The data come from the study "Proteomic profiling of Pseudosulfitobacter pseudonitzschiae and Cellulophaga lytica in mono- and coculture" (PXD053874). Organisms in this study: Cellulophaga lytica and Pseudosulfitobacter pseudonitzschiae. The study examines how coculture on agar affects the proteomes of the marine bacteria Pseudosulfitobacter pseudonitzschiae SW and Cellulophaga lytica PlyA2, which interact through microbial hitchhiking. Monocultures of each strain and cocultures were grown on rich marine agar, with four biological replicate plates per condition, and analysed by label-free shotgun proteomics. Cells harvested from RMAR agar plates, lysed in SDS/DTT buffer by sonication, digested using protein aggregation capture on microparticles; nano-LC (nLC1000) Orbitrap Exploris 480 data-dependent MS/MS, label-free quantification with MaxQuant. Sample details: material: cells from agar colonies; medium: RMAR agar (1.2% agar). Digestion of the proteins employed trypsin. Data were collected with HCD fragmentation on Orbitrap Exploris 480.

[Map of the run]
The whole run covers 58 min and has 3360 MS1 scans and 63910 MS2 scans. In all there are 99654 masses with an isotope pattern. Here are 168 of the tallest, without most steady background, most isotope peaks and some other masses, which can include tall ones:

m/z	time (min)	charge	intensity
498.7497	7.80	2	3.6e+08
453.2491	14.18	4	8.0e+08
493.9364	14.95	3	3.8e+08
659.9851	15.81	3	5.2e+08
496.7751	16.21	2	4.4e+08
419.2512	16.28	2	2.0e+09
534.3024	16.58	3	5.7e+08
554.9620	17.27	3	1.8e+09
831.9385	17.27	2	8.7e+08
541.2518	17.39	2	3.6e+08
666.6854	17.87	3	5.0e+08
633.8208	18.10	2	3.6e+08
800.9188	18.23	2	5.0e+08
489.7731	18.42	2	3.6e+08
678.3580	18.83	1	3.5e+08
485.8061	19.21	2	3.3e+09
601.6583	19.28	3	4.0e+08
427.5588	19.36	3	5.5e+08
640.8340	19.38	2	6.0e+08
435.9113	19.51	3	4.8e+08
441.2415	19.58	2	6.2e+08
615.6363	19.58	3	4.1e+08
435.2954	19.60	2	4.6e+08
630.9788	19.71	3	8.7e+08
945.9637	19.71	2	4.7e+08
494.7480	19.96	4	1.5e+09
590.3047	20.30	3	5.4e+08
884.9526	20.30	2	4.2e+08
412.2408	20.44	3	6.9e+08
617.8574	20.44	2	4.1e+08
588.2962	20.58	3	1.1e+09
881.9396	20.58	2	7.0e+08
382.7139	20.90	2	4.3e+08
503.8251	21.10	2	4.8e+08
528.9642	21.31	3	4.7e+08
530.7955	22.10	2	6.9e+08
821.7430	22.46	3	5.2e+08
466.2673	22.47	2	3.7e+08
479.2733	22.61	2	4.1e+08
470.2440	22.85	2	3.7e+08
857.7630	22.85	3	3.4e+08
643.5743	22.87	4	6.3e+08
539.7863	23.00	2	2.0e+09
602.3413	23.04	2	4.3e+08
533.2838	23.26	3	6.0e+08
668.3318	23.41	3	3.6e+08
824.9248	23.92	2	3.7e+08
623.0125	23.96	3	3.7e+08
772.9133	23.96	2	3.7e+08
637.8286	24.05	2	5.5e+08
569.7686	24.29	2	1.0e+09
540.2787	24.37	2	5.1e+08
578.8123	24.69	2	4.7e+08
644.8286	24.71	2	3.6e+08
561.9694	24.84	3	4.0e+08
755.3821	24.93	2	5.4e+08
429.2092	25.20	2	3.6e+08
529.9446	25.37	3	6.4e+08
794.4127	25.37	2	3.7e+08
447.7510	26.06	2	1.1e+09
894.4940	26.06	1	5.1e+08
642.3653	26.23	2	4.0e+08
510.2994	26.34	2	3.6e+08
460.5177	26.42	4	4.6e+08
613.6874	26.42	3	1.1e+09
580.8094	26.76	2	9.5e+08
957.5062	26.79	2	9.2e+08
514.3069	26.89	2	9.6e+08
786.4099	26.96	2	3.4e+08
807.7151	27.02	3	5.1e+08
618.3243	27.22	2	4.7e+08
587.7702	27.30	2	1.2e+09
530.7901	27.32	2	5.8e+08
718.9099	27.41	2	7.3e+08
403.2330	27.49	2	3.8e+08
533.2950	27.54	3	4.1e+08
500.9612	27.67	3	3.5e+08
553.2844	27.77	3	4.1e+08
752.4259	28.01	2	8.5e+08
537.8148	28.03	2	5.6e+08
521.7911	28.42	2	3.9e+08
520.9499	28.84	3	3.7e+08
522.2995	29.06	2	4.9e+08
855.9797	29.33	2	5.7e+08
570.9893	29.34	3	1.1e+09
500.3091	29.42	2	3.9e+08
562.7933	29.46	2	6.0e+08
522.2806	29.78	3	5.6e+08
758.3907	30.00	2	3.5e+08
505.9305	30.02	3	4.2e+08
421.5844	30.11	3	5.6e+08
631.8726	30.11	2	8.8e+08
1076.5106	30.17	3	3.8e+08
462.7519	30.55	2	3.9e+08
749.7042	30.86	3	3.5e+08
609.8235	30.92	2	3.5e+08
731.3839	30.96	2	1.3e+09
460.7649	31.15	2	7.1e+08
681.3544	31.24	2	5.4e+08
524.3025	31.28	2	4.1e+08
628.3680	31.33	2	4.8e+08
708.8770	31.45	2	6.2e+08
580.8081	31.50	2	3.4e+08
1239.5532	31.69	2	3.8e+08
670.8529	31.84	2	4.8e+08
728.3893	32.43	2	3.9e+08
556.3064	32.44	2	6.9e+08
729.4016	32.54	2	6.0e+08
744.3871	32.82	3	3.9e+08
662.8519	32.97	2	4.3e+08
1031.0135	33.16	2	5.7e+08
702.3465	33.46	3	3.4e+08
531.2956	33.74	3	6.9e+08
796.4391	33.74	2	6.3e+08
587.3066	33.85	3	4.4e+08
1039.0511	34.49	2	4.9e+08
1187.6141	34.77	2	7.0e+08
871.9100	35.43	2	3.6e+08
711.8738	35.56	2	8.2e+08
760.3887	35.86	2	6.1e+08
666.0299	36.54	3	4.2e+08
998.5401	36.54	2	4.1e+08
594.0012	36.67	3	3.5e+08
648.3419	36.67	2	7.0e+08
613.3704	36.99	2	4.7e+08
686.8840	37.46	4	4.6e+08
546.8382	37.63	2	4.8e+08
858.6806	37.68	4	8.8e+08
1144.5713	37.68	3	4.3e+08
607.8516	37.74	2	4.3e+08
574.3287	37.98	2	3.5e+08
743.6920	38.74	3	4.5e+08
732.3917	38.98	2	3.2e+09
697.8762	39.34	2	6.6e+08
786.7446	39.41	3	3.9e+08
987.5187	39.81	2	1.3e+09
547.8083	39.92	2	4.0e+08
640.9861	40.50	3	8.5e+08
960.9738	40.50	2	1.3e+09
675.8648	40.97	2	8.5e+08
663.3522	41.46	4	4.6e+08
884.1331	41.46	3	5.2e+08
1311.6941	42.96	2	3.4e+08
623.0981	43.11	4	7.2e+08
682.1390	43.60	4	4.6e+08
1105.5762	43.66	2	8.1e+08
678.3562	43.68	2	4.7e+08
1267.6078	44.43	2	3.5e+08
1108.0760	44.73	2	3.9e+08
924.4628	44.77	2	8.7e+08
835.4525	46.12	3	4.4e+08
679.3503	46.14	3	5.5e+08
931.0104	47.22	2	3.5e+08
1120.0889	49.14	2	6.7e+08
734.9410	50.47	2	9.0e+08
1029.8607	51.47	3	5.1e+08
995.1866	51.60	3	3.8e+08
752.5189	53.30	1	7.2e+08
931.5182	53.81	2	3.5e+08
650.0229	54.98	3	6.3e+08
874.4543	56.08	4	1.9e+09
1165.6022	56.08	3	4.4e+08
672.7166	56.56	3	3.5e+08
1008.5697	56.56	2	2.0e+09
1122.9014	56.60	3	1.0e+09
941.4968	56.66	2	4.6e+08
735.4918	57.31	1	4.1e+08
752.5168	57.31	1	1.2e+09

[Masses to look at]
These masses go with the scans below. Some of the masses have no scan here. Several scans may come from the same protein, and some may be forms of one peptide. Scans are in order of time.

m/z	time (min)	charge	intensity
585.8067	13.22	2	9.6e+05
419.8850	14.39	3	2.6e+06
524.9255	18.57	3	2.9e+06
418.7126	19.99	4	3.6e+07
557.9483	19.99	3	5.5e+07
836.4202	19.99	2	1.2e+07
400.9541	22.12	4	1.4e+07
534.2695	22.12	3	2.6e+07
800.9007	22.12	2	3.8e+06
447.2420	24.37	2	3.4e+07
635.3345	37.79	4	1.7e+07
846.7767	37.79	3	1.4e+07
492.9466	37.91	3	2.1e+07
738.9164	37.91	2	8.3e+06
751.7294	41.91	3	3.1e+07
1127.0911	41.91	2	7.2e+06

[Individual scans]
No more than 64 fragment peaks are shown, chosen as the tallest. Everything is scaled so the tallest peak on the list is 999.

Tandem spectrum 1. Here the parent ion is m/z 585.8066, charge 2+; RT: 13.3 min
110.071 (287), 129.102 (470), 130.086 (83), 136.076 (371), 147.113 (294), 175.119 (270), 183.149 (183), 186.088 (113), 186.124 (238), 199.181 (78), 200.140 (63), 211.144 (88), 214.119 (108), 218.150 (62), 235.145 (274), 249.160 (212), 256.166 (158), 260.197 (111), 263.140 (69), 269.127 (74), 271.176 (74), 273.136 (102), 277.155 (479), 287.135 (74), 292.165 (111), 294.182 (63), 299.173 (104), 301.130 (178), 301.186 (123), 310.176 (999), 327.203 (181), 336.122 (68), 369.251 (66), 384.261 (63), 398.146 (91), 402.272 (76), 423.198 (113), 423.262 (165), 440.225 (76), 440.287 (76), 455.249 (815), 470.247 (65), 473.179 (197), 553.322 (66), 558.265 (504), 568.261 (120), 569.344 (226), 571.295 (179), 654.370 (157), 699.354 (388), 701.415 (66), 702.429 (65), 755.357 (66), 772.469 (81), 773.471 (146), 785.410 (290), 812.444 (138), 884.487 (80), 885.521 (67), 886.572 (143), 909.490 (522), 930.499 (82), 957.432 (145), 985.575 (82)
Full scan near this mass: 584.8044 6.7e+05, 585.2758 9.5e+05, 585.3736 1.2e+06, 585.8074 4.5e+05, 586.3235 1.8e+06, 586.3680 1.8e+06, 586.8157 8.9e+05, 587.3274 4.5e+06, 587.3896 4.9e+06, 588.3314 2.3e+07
First choice: ANTVMTHIQR (0.90)
Source protein: RagB/SusD domain-containing protein (Celly_2490, F0RI26)
Ions assigned: y1 175.119, y4 553.322, y5 654.370, y6 785.410, y7 884.487, b2 186.088, b3 287.135, b7 755.357, b3-H2O 269.127, H immonium 110.071

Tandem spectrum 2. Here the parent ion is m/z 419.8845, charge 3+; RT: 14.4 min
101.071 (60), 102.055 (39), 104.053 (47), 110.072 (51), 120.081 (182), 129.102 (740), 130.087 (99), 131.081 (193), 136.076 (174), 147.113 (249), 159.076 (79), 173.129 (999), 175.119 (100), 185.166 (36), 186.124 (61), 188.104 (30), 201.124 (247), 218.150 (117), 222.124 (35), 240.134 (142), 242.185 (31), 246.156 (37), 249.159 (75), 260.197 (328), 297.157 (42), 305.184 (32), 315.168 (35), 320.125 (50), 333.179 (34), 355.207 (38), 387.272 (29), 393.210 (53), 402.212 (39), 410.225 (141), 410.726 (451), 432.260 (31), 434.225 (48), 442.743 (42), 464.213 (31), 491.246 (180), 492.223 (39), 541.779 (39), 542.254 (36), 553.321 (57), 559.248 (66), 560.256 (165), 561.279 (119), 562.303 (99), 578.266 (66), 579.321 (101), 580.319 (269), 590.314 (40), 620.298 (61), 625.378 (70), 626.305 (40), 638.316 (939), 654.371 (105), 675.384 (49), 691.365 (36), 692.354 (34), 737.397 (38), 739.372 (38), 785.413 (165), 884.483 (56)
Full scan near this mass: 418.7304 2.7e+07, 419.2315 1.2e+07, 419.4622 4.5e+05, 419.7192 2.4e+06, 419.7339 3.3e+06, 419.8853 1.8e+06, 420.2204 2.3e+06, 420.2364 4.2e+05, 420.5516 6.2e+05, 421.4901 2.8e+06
Compared with scan 1, the neutral mass is about 87.03 Da heavier. Recurring here: that scan's y1, y4, y5, y6 and y7.
First choice: SANTVMTHIQR (0.85)
Source protein: RagB/SusD domain-containing protein (Celly_2490, F0RI26)
Ions assigned: y1 175.119, y4 553.321, y5 654.371, y6 785.413, y6^2 393.210, y7 884.483, y7^2 442.743, b2 159.076, y7-NH3^2 434.225, y9-NH3^2 541.779, a2 131.081, Q immonium 101.071, M immonium 104.053, H immonium 110.072

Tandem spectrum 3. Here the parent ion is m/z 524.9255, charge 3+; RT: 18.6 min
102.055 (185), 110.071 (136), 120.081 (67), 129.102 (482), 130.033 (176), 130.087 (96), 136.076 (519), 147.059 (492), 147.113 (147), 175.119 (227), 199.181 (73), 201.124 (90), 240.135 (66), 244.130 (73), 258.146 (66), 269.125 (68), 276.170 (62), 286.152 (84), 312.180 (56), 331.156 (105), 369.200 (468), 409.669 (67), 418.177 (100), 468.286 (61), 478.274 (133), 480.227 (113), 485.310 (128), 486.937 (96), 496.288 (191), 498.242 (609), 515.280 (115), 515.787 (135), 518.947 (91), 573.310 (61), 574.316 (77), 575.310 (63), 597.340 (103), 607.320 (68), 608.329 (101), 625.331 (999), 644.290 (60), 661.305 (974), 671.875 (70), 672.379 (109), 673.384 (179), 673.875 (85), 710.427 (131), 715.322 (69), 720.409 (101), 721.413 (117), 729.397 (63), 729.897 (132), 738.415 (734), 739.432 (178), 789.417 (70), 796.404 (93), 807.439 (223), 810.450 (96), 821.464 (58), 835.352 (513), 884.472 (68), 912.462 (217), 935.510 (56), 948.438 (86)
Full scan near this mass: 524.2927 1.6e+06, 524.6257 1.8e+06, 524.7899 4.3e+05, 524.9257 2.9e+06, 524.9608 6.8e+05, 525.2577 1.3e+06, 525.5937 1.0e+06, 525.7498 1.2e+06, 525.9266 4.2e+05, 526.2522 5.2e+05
First choice: ERPLELC[+71.0371]YEGHR (0.90)
Source protein: RagB/SusD domain-containing protein (Celly_2490, F0RI26)
Ions assigned: y1 175.119, y2 312.180, y3 369.200, y4 498.242, y5 661.305, y5^2 331.156, y6 835.352, y6^2 418.177, y7 948.438, b2 286.152, b4 496.288, b5 625.331, b6 738.415, b7 912.462, y4-H2O 480.227, y6-NH3^2 409.669, b2-NH3 269.125, b4-H2O 478.274, b4-NH3^2 240.135, b5-H2O 607.320, b6-H2O 720.409, a1 102.055, a5 597.340, a7 884.472, H immonium 110.071, Y immonium 136.076

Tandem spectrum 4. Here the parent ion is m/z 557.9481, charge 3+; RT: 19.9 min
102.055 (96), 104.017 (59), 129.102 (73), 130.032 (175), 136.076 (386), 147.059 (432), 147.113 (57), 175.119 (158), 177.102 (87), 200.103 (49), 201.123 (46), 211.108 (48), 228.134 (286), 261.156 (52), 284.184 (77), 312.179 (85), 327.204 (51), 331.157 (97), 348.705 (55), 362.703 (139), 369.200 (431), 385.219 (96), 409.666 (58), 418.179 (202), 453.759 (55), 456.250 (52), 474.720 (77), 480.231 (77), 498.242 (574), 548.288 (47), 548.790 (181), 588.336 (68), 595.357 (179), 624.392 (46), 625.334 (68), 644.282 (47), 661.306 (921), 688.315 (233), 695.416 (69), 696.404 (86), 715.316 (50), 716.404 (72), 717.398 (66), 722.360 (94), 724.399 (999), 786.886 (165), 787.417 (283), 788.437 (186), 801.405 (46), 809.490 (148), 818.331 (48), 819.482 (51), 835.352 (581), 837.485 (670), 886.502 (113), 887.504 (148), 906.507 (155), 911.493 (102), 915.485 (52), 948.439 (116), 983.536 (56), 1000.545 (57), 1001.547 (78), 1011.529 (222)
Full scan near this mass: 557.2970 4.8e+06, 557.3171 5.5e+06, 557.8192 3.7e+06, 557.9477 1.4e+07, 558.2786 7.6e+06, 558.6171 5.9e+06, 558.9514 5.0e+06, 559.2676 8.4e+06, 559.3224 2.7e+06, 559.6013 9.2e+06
Compared with scan 3, this peptide measures about 99.07 Da heavier. The peaks in common include that scan's y2, y3, y4, y5, y5^2, y6, y6^2 and y7. Moved by the same mass: that scan's b2 to 385.219 (b3 here), b4 to 595.357 (b5 here), b5 to 724.399 (b6 here), b6 to 837.485 (b7 here), b7 to 1011.529 (b8 here).
First choice: VERPLELC[+71.0371]YEGHR (0.90)
Source protein: RagB/SusD domain-containing protein (Celly_2490, F0RI26)
Ions assigned: y1 175.119, y2 312.179, y3 369.200, y4 498.242, y5 661.306, y5^2 331.157, y6 835.352, y6^2 418.179, y7 948.439, y7^2 474.720, y11^2 722.360, y12^2 786.886, b3 385.219, b5 595.357, b6 724.399, b6^2 362.703, b7 837.485, b8 1011.529, y4-H2O 480.231, y5-NH3 644.282, y6-NH3 818.331, y6-NH3^2 409.666, b2-H2O 211.108, a2 201.123, a6 696.404, a7 809.490, a8 983.536, E immonium 102.055, Y immonium 136.076
Another precursor seems to contribute: INVAQVEVNK [z=2] - y1 147.113, b2 228.134, y2 261.156, b3 327.204, y5 588.336, y8 886.502, y9 1000.545

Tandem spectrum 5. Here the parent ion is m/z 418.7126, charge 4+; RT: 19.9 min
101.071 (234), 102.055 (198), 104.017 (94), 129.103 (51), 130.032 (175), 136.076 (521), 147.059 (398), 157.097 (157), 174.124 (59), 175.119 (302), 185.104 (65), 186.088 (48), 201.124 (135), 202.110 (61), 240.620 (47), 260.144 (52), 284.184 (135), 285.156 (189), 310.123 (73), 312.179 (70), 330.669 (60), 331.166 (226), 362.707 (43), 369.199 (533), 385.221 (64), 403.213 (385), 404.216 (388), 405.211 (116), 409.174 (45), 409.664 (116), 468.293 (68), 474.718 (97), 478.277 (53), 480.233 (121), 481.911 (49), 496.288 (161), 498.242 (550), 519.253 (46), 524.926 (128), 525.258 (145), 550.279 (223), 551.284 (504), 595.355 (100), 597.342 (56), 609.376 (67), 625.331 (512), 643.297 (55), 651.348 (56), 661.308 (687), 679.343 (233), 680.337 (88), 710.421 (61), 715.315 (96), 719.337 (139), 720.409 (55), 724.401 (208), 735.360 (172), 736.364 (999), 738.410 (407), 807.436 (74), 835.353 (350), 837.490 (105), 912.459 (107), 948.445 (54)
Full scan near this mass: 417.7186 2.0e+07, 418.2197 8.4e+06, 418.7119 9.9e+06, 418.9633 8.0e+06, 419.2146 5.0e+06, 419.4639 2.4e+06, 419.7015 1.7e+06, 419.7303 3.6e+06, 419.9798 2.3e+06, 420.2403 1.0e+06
The same neutral mass as scan 4, at another charge and at about the same time. Recurring here: that scan's y1, y2, y3, y4, y5, y6, y7 and y7^2.
First choice: VERPLELC[+71.0371]YEGHR (0.90)
Source protein: RagB/SusD domain-containing protein (Celly_2490, F0RI26)
Ions assigned: y1 175.119, y2 312.179, y3 369.199, y3^2 185.104, y4 498.242, y5 661.308, y6 835.353, y7 948.445, y7^2 474.718, y11^3 481.911, y12^3 524.926, b3 385.221, b5 595.355, b6 724.401, b6^2 362.707, b7 837.490, y4-H2O 480.233, y4-H2O^2 240.620, y5-H2O 643.297, y6-H2O^2 409.174, y6-NH3^2 409.664, a2 201.124, internal-ERPL 496.288, E immonium 102.055, Y immonium 136.076, y12^3+i 525.258
Another precursor seems to contribute: VGQFPMR [z=2] - b2 157.097, b3 285.156, y3 403.213, y4 550.279, y6 735.360

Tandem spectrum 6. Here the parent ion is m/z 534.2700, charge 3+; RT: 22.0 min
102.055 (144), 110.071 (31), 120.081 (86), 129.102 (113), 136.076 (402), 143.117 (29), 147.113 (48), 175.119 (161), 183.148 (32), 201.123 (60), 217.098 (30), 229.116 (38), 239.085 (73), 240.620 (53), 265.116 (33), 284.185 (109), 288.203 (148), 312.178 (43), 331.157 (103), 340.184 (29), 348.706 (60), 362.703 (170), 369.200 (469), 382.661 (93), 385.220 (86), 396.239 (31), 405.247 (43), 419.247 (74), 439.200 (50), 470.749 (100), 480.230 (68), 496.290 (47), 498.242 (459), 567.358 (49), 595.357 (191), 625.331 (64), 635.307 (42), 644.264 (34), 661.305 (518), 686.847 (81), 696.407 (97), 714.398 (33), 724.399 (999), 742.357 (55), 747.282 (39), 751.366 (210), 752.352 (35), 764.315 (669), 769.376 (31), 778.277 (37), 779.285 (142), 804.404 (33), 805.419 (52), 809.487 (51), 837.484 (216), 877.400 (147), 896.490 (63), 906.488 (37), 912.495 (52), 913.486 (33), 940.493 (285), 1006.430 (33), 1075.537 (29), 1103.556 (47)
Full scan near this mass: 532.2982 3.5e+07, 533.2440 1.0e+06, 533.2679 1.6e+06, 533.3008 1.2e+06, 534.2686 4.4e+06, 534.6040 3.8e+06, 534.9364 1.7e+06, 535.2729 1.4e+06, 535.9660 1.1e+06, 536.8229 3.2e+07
Relative to scan 5, this peptide measures about 71.03 Da lighter. The peaks in common include that scan's b6, b6^2, b7, y1, y2, y3, y4 and y5. Shifted by that mass, divided by the ion's charge: scan 5's y6 to 764.315, y7 to 877.400, y7^2 to 439.200.
First choice: VERPLELCYEGHR (0.90)
Source protein: RagB/SusD domain-containing protein (Celly_2490, F0RI26)
Ions assigned: y1 175.119, y2 312.178, y3 369.200, y4 498.242, y5 661.305, y5^2 331.157, y6 764.315, y6^2 382.661, y7 877.400, y7^2 439.200, y11^2 686.847, y12^2 751.366, b2 229.116, b3 385.220, b5 595.357, b6 724.399, b6^2 362.703, b7 837.484, b7^2 419.247, b8 940.493, b8^2 470.749, b9 1103.556, y4-H2O 480.230, y4-H2O^2 240.620, y6-NH3 747.282, y12-H2O^2 742.357, a2 201.123, a5 567.358, a6 696.407, a7 809.487, a8 912.495, internal-ERPL 496.290, E immonium 102.055, H immonium 110.071, Y immonium 136.076

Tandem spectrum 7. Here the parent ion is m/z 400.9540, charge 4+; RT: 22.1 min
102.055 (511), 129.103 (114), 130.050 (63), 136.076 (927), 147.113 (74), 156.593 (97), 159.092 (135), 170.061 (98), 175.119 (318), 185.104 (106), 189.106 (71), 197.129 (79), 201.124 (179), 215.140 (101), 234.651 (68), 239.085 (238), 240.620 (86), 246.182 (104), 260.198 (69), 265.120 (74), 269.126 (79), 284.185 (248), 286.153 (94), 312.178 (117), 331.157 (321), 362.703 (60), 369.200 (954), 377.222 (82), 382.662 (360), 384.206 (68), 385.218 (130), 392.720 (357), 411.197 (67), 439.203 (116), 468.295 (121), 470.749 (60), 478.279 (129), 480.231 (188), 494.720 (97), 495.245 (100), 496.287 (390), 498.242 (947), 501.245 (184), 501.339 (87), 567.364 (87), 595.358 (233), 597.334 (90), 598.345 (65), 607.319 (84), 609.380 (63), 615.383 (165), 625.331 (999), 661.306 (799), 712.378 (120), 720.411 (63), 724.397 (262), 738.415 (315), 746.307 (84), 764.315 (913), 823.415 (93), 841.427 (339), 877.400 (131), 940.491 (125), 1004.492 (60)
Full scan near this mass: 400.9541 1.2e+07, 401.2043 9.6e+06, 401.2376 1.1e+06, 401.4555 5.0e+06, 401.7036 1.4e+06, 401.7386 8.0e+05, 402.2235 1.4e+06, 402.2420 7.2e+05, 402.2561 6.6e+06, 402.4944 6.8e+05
The same neutral mass as scan 6, at another charge and at about the same time. Recurring here: scan 6's y3, y4, y5, y5^2, y6, y6^2, y7 and y7^2.
First choice: VERPLELCYEGHR (0.90)
Source protein: RagB/SusD domain-containing protein (Celly_2490, F0RI26)
Ions assigned: y1 175.119, y2 312.178, y2^2 156.593, y3 369.200, y3^2 185.104, y4 498.242, y5 661.306, y5^2 331.157, y6 764.315, y6^2 382.662, y7 877.400, y7^2 439.203, y12^3 501.245, b3 385.218, b5 595.358, b6 724.397, b6^2 362.703, b8 940.491, b8^2 470.749, y4-H2O 480.231, y4-H2O^2 240.620, y6-H2O 746.307, y8-H2O^2 494.720, a2 201.124, a5 567.364, internal-ER 286.153, internal-ERPL 496.287, E immonium 102.055, Y immonium 136.076

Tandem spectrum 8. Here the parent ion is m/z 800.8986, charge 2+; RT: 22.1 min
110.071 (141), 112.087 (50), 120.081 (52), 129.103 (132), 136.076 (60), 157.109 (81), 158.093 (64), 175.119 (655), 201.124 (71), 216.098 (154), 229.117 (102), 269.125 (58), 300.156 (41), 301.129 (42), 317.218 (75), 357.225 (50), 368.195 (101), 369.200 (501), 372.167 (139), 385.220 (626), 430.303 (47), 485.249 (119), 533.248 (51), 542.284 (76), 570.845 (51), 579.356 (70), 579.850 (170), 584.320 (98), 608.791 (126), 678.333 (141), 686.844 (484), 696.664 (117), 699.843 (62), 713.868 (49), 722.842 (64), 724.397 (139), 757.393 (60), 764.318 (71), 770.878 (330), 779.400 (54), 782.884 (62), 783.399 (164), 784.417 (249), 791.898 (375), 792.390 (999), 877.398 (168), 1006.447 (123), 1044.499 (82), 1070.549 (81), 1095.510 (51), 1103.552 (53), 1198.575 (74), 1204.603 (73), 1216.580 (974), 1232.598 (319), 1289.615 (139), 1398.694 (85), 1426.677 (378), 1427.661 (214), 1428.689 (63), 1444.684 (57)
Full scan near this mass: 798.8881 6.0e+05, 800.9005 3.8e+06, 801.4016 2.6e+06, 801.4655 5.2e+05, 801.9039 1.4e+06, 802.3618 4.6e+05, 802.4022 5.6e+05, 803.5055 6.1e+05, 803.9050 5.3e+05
The same neutral mass as scan 7, at another charge and at about the same time. The peaks in common include that scan's b3, b6, y1, y3, y6 and y7.
First choice: VERPLELCYEGHR (0.90)
Source protein: RagB/SusD domain-containing protein (Celly_2490, F0RI26)
Ions assigned: y1 175.119, y3 369.200, y6 764.318, y7 877.398, y8 1006.447, y10 1216.580, y10^2 608.791, y11^2 686.844, b2 229.117, b3 385.220, b6 724.397, b9 1103.552, b10 1232.598, b11 1289.615, b12 1426.677, y1-H2O 157.109, y1-NH3 158.093, y10-H2O 1198.575, y11-NH3^2 678.333, b3-NH3 368.195, a2 201.124, a3 357.225, a10 1204.603, prec-H2O^2 791.898, prec-NH3^2 792.390, H immonium 110.071, R-NH3 immonium 112.087, Y immonium 136.076

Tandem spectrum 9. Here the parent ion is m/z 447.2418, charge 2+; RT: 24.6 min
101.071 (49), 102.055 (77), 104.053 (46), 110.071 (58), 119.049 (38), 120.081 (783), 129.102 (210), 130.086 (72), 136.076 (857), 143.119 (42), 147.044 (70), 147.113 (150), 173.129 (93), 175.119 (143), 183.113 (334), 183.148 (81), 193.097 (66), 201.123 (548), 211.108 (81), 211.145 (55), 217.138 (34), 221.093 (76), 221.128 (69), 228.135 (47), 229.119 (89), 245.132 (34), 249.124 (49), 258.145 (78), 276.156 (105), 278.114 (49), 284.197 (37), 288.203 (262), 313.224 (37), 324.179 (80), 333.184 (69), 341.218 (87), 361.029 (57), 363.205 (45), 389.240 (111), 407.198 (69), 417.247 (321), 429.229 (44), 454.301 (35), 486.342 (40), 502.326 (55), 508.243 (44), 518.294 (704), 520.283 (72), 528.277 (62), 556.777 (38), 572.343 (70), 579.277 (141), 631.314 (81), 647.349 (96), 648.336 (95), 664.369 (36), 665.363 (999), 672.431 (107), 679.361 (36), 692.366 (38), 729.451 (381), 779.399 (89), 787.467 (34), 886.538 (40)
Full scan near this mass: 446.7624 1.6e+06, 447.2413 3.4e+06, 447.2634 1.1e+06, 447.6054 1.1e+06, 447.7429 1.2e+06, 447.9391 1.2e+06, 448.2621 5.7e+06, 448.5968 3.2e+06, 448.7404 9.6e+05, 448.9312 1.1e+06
First choice: EVFTELR (0.99)
Source protein: RagB/SusD domain-containing protein (Celly_2490, F0RI26)
Ions assigned: y1 175.119, y2 288.203, y3 417.247, y4 518.294, y5 665.363, y5^2 333.184, b2 229.119, y5-H2O 647.349, y5-NH3 648.336, y5-H2O^2 324.179, b2-H2O 211.108, a1 102.055, a2 201.123, internal-FT-CO 221.128, internal-FT 249.124, F immonium 120.081
Another precursor seems to contribute: KSEYAIQLMEK [z=3] - y1 147.113, y2 276.156, y3 407.198, b4 508.243, y4 520.283, b5 579.277, b6 692.366

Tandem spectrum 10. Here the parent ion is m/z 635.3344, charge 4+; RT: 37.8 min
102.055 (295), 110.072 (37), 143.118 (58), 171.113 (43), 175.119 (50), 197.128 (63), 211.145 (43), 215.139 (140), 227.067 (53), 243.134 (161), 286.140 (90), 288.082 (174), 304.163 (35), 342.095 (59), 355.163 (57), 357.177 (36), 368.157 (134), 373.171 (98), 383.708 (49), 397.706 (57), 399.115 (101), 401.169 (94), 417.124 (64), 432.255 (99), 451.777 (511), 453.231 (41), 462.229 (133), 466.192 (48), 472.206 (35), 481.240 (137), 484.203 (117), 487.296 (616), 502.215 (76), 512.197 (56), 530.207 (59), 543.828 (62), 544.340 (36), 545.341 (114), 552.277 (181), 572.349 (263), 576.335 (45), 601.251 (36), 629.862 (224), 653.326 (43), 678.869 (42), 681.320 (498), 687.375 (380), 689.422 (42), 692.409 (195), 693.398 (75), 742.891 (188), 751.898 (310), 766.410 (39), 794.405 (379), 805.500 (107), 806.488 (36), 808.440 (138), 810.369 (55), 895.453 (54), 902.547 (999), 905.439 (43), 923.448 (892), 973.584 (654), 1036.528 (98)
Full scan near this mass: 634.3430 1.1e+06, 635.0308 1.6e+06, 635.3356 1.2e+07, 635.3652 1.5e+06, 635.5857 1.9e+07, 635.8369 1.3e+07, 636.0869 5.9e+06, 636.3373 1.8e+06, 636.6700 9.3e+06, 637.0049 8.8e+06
First choice: TEHLAELEIEDDGIAPLFIKER (0.99)
Source protein: RagB/SusD domain-containing protein (Celly_2490, F0RI26)
Ions assigned: y1 175.119, y2 304.163, y3 432.255, y4 545.341, y5 692.409, y6 805.500, y7 902.547, y7^2 451.777, y8 973.584, y8^2 487.296, y10^2 572.349, y11^2 629.862, y12^2 687.375, y13^2 751.898, y14^2 808.440, b3 368.157, b4 481.240, b5 552.277, b6 681.320, b7 794.405, b7^2 397.706, b8 923.448, b8^2 462.229, b9 1036.528, y12-NH3^2 678.869, y13-H2O^2 742.891, b8-H2O 905.439, a6 653.326, a7 766.410, a8 895.453, internal-GI-CO 143.118, internal-GI 171.113, internal-PL 211.145, internal-EL-CO 215.139, internal-EL 243.134, internal-DGI 286.140, internal-DDG 288.082, internal-DGIA 357.177, internal-DDGI 401.169, internal-EDDG 417.124, E immonium 102.055, H immonium 110.072

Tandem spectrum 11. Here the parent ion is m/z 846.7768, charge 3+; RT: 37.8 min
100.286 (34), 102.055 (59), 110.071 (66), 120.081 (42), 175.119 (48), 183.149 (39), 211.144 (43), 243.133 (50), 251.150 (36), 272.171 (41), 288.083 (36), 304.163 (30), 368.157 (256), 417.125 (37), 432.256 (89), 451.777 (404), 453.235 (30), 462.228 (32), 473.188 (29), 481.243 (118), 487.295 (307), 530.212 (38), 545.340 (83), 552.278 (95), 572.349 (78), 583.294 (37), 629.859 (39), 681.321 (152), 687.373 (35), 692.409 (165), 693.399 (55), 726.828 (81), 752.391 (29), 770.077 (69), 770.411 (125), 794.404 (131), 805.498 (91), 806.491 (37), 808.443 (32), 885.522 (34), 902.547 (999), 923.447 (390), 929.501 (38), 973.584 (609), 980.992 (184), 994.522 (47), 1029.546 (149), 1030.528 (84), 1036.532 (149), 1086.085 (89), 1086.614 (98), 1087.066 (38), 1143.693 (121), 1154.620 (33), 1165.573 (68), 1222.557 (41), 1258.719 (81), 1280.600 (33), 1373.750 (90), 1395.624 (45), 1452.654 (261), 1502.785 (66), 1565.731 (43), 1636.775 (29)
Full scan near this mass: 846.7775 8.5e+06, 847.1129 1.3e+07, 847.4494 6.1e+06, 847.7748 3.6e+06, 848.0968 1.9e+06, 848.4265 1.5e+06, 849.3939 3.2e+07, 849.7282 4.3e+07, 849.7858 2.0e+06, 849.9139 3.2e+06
Same neutral mass as scan 10, at another charge and at about the same time. The peaks in common include scan 10's y7, y7^2, y8, y8^2, y10^2, y11^2, y12^2 and y14^2.
First choice: TEHLAELEIEDDGIAPLFIKER (0.99)
Source protein: RagB/SusD domain-containing protein (Celly_2490, F0RI26)
Ions assigned: y1 175.119, y2 304.163, y3 432.256, y4 545.340, y5 692.409, y6 805.498, y7 902.547, y7^2 451.777, y8 973.584, y8^2 487.295, y10 1143.693, y10^2 572.349, y11 1258.719, y11^2 629.859, y12 1373.750, y12^2 687.373, y13 1502.785, y14^2 808.443, y16^2 929.501, y18^2 1029.546, y19^2 1086.085, y20^2 1154.620, y20^3 770.077, b3 368.157, b4 481.243, b5 552.278, b6 681.321, b7 794.404, b8 923.447, b8^2 462.228, b9 1036.532, b10 1165.573, b10^2 583.294, b11 1280.600, b12 1395.624, b13 1452.654, b13^2 726.828, b14 1565.731, b15 1636.775, y7-NH3 885.522, internal-PL-CO 183.149, internal-PL 211.144, internal-EL 243.133, internal-HL 251.150, internal-DDG 288.083, internal-EDDG 417.125, internal-IEDD 473.188, E immonium 102.055, H immonium 110.071, F immonium 120.081, y20^3+i 770.411

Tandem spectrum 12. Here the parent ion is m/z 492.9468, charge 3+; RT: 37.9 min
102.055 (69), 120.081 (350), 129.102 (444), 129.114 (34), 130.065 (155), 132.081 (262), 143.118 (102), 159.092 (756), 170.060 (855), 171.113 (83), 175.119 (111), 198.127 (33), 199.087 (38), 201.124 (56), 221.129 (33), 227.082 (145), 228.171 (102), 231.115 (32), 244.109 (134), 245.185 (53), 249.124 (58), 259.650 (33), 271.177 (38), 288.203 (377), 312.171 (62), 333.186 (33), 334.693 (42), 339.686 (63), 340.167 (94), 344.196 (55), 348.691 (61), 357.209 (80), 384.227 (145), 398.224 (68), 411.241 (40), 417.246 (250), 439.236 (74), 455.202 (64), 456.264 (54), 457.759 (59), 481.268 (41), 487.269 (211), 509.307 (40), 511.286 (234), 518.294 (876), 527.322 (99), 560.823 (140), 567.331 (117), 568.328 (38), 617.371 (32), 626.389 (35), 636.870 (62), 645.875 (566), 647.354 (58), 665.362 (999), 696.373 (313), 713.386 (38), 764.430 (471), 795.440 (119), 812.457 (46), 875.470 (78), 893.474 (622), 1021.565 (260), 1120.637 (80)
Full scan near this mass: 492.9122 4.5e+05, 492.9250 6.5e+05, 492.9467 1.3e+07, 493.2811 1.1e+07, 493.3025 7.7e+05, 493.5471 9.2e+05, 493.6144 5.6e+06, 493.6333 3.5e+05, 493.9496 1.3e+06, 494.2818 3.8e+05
Against scan 9, the neutral mass is about 583.35 Da heavier. The peaks in common include scan 9's y1, y2, y3, y4, y5 and y5^2. Shifted by that mass: scan 9's b2 to 812.457 (b7 here).
First choice: WGIVKEVFTELR (0.99)
Source protein: RagB/SusD domain-containing protein (Celly_2490, F0RI26)
Ions assigned: y1 175.119, y2 288.203, y3 417.246, y4 518.294, y4^2 259.650, y5 665.362, y5^2 333.186, y6 764.430, y7 893.474, y8 1021.565, y8^2 511.286, y9 1120.637, y9^2 560.823, y10^2 617.371, y11^2 645.875, b2 244.109, b4 456.264, b7 812.457, y2-NH3 271.177, y5-H2O 647.354, y7-H2O 875.470, y11-H2O^2 636.870, b5-NH3 567.331, b6-NH3 696.373, b6-NH3^2 348.691, b7-NH3 795.440, b7-NH3^2 398.224, prec-NH3^3 487.269, internal-GI-CO 143.118, internal-GI 171.113, internal-FT-CO 221.129, internal-VK 228.171, internal-FT-H2O 231.115, internal-FT 249.124, E immonium 102.055, F immonium 120.081, R immonium 129.114, W immonium 159.092

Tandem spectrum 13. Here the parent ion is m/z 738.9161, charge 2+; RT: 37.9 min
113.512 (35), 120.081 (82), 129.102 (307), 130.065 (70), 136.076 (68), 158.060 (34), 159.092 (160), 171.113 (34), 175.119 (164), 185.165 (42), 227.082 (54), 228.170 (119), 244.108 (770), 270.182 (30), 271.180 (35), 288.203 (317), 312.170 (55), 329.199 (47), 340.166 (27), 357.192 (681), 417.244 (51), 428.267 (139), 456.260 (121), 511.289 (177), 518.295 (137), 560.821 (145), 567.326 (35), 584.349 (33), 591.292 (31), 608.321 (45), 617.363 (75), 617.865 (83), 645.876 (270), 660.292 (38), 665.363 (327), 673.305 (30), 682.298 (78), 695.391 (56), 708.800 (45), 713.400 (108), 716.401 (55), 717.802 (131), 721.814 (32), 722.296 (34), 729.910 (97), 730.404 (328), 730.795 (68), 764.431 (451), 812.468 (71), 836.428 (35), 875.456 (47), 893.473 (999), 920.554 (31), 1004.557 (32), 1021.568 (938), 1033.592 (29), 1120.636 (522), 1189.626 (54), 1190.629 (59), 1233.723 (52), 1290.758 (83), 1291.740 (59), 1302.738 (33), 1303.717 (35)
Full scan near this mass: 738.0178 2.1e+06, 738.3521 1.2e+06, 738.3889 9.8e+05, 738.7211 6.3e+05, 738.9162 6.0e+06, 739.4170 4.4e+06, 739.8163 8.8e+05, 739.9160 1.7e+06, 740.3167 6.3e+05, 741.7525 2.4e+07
Same neutral mass as scan 12, at another charge and at about the same time. Shared peaks include that scan's y6, y7, y8, y8^2, y9, y9^2, y10^2 and y11^2.
First choice: WGIVKEVFTELR (0.99)
Source protein: RagB/SusD domain-containing protein (Celly_2490, F0RI26)
Ions assigned: y1 175.119, y2 288.203, y3 417.244, y4 518.295, y5 665.363, y6 764.431, y7 893.473, y8 1021.568, y8^2 511.289, y9 1120.636, y9^2 560.821, y10 1233.723, y10^2 617.363, y11^2 645.876, b2 244.108, b3 357.192, b4 456.260, b6 713.400, b7 812.468, b10 1189.626, y2-NH3 271.180, y7-H2O 875.456, b5-NH3 567.326, b6-H2O 695.391, a3 329.199, a4 428.267, prec-H2O^2 729.910, prec-NH3^2 730.404, internal-GI 171.113, internal-VK 228.170, internal-GIV 270.182, F immonium 120.081, W immonium 159.092, y10^2+i 617.865, b10+i 1190.629

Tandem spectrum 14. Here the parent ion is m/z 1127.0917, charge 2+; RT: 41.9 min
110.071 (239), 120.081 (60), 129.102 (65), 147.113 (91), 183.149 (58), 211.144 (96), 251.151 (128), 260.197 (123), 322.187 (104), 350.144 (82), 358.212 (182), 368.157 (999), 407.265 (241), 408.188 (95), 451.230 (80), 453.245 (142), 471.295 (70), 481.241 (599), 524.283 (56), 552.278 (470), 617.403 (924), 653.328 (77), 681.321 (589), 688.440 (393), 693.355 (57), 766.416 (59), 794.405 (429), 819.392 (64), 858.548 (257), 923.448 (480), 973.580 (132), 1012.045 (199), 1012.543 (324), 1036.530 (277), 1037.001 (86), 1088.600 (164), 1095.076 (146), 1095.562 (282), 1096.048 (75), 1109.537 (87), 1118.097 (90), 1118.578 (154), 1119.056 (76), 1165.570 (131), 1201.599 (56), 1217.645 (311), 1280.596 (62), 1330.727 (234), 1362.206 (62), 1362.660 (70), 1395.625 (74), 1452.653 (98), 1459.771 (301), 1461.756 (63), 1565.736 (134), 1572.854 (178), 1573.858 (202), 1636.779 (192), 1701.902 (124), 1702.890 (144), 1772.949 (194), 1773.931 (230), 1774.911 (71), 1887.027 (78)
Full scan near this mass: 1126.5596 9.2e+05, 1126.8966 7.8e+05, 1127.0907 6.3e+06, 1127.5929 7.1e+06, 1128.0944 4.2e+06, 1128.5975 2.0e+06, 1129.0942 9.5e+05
Compared with scan 10, this peptide measures about 285.14 Da lighter. Recurring here: that scan's b3, b4, b5, b6, b7, b8 and b9. Shifted by that mass: that scan's y3 to 147.113 (y1 here), y4 to 260.197 (y2 here), y5 to 407.265 (y3 here), y7 to 617.403 (y5 here), y8 to 688.440 (y6 here).
First choice: TEHLAELEIEDDGIAPLFIK (0.99)
Source protein: RagB/SusD domain-containing protein (Celly_2490, F0RI26)
Ions assigned: y1 147.113, y2 260.197, y3 407.265, y5 617.403, y6 688.440, y8 858.548, y9 973.580, y10 1088.600, y11 1217.645, y12 1330.727, y13 1459.771, y14 1572.854, y15 1701.902, y16 1772.949, y18^2 1012.045, b3 368.157, b4 481.241, b5 552.278, b6 681.321, b7 794.405, b8 923.448, b9 1036.530, b10 1165.570, b11 1280.596, b12 1395.625, b13 1452.653, b14 1565.736, b15 1636.779, y1-H2O 129.102, b3-H2O 350.144, a4 453.245, a5 524.283, a6 653.328, prec-NH3^2 1118.578, internal-PL-CO 183.149, internal-PL 211.144, internal-HL 251.151, internal-HLA 322.187, internal-PLF 358.212, internal-EHLA 451.230, internal-PLFI 471.295, H immonium 110.071, F immonium 120.081, y18^2+i 1012.543, y14+i 1573.858

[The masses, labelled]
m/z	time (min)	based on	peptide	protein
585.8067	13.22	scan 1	ANTVMTHIQR	RagB/SusD domain-containing protein (F0RI26)
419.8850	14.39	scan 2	SANTVMTHIQR	RagB/SusD domain-containing protein (F0RI26)
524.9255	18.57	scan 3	ERPLELC[+71.0371]YEGHR	RagB/SusD domain-containing protein (F0RI26)
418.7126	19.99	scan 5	VERPLELC[+71.0371]YEGHR	RagB/SusD domain-containing protein (F0RI26)
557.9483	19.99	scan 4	VERPLELC[+71.0371]YEGHR	RagB/SusD domain-containing protein (F0RI26)
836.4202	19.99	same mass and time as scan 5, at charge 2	VERPLELC[+71.0371]YEGHR	RagB/SusD domain-containing protein (F0RI26)
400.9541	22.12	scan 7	VERPLELCYEGHR	RagB/SusD domain-containing protein (F0RI26)
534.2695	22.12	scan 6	VERPLELCYEGHR	RagB/SusD domain-containing protein (F0RI26)
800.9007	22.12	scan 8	VERPLELCYEGHR	RagB/SusD domain-containing protein (F0RI26)
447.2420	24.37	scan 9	EVFTELR	RagB/SusD domain-containing protein (F0RI26)
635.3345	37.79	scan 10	TEHLAELEIEDDGIAPLFIKER	RagB/SusD domain-containing protein (F0RI26)
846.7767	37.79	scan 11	TEHLAELEIEDDGIAPLFIKER	RagB/SusD domain-containing protein (F0RI26)
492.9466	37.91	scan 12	WGIVKEVFTELR	RagB/SusD domain-containing protein (F0RI26)
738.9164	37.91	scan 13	WGIVKEVFTELR	RagB/SusD domain-containing protein (F0RI26)
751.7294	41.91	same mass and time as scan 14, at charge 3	TEHLAELEIEDDGIAPLFIK	RagB/SusD domain-containing protein (F0RI26)
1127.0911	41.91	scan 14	TEHLAELEIEDDGIAPLFIK	RagB/SusD domain-containing protein (F0RI26)

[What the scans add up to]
- Scans 1, 2, 3, 4, 5, 6, 7, 8, 9, 10, 11, 12, 13 and 14: 8 peptides of RagB/SusD domain-containing protein (Celly_2490, F0RI26). These scans cover residues 472-495, 502-513 and 520-541 of its 576 residues.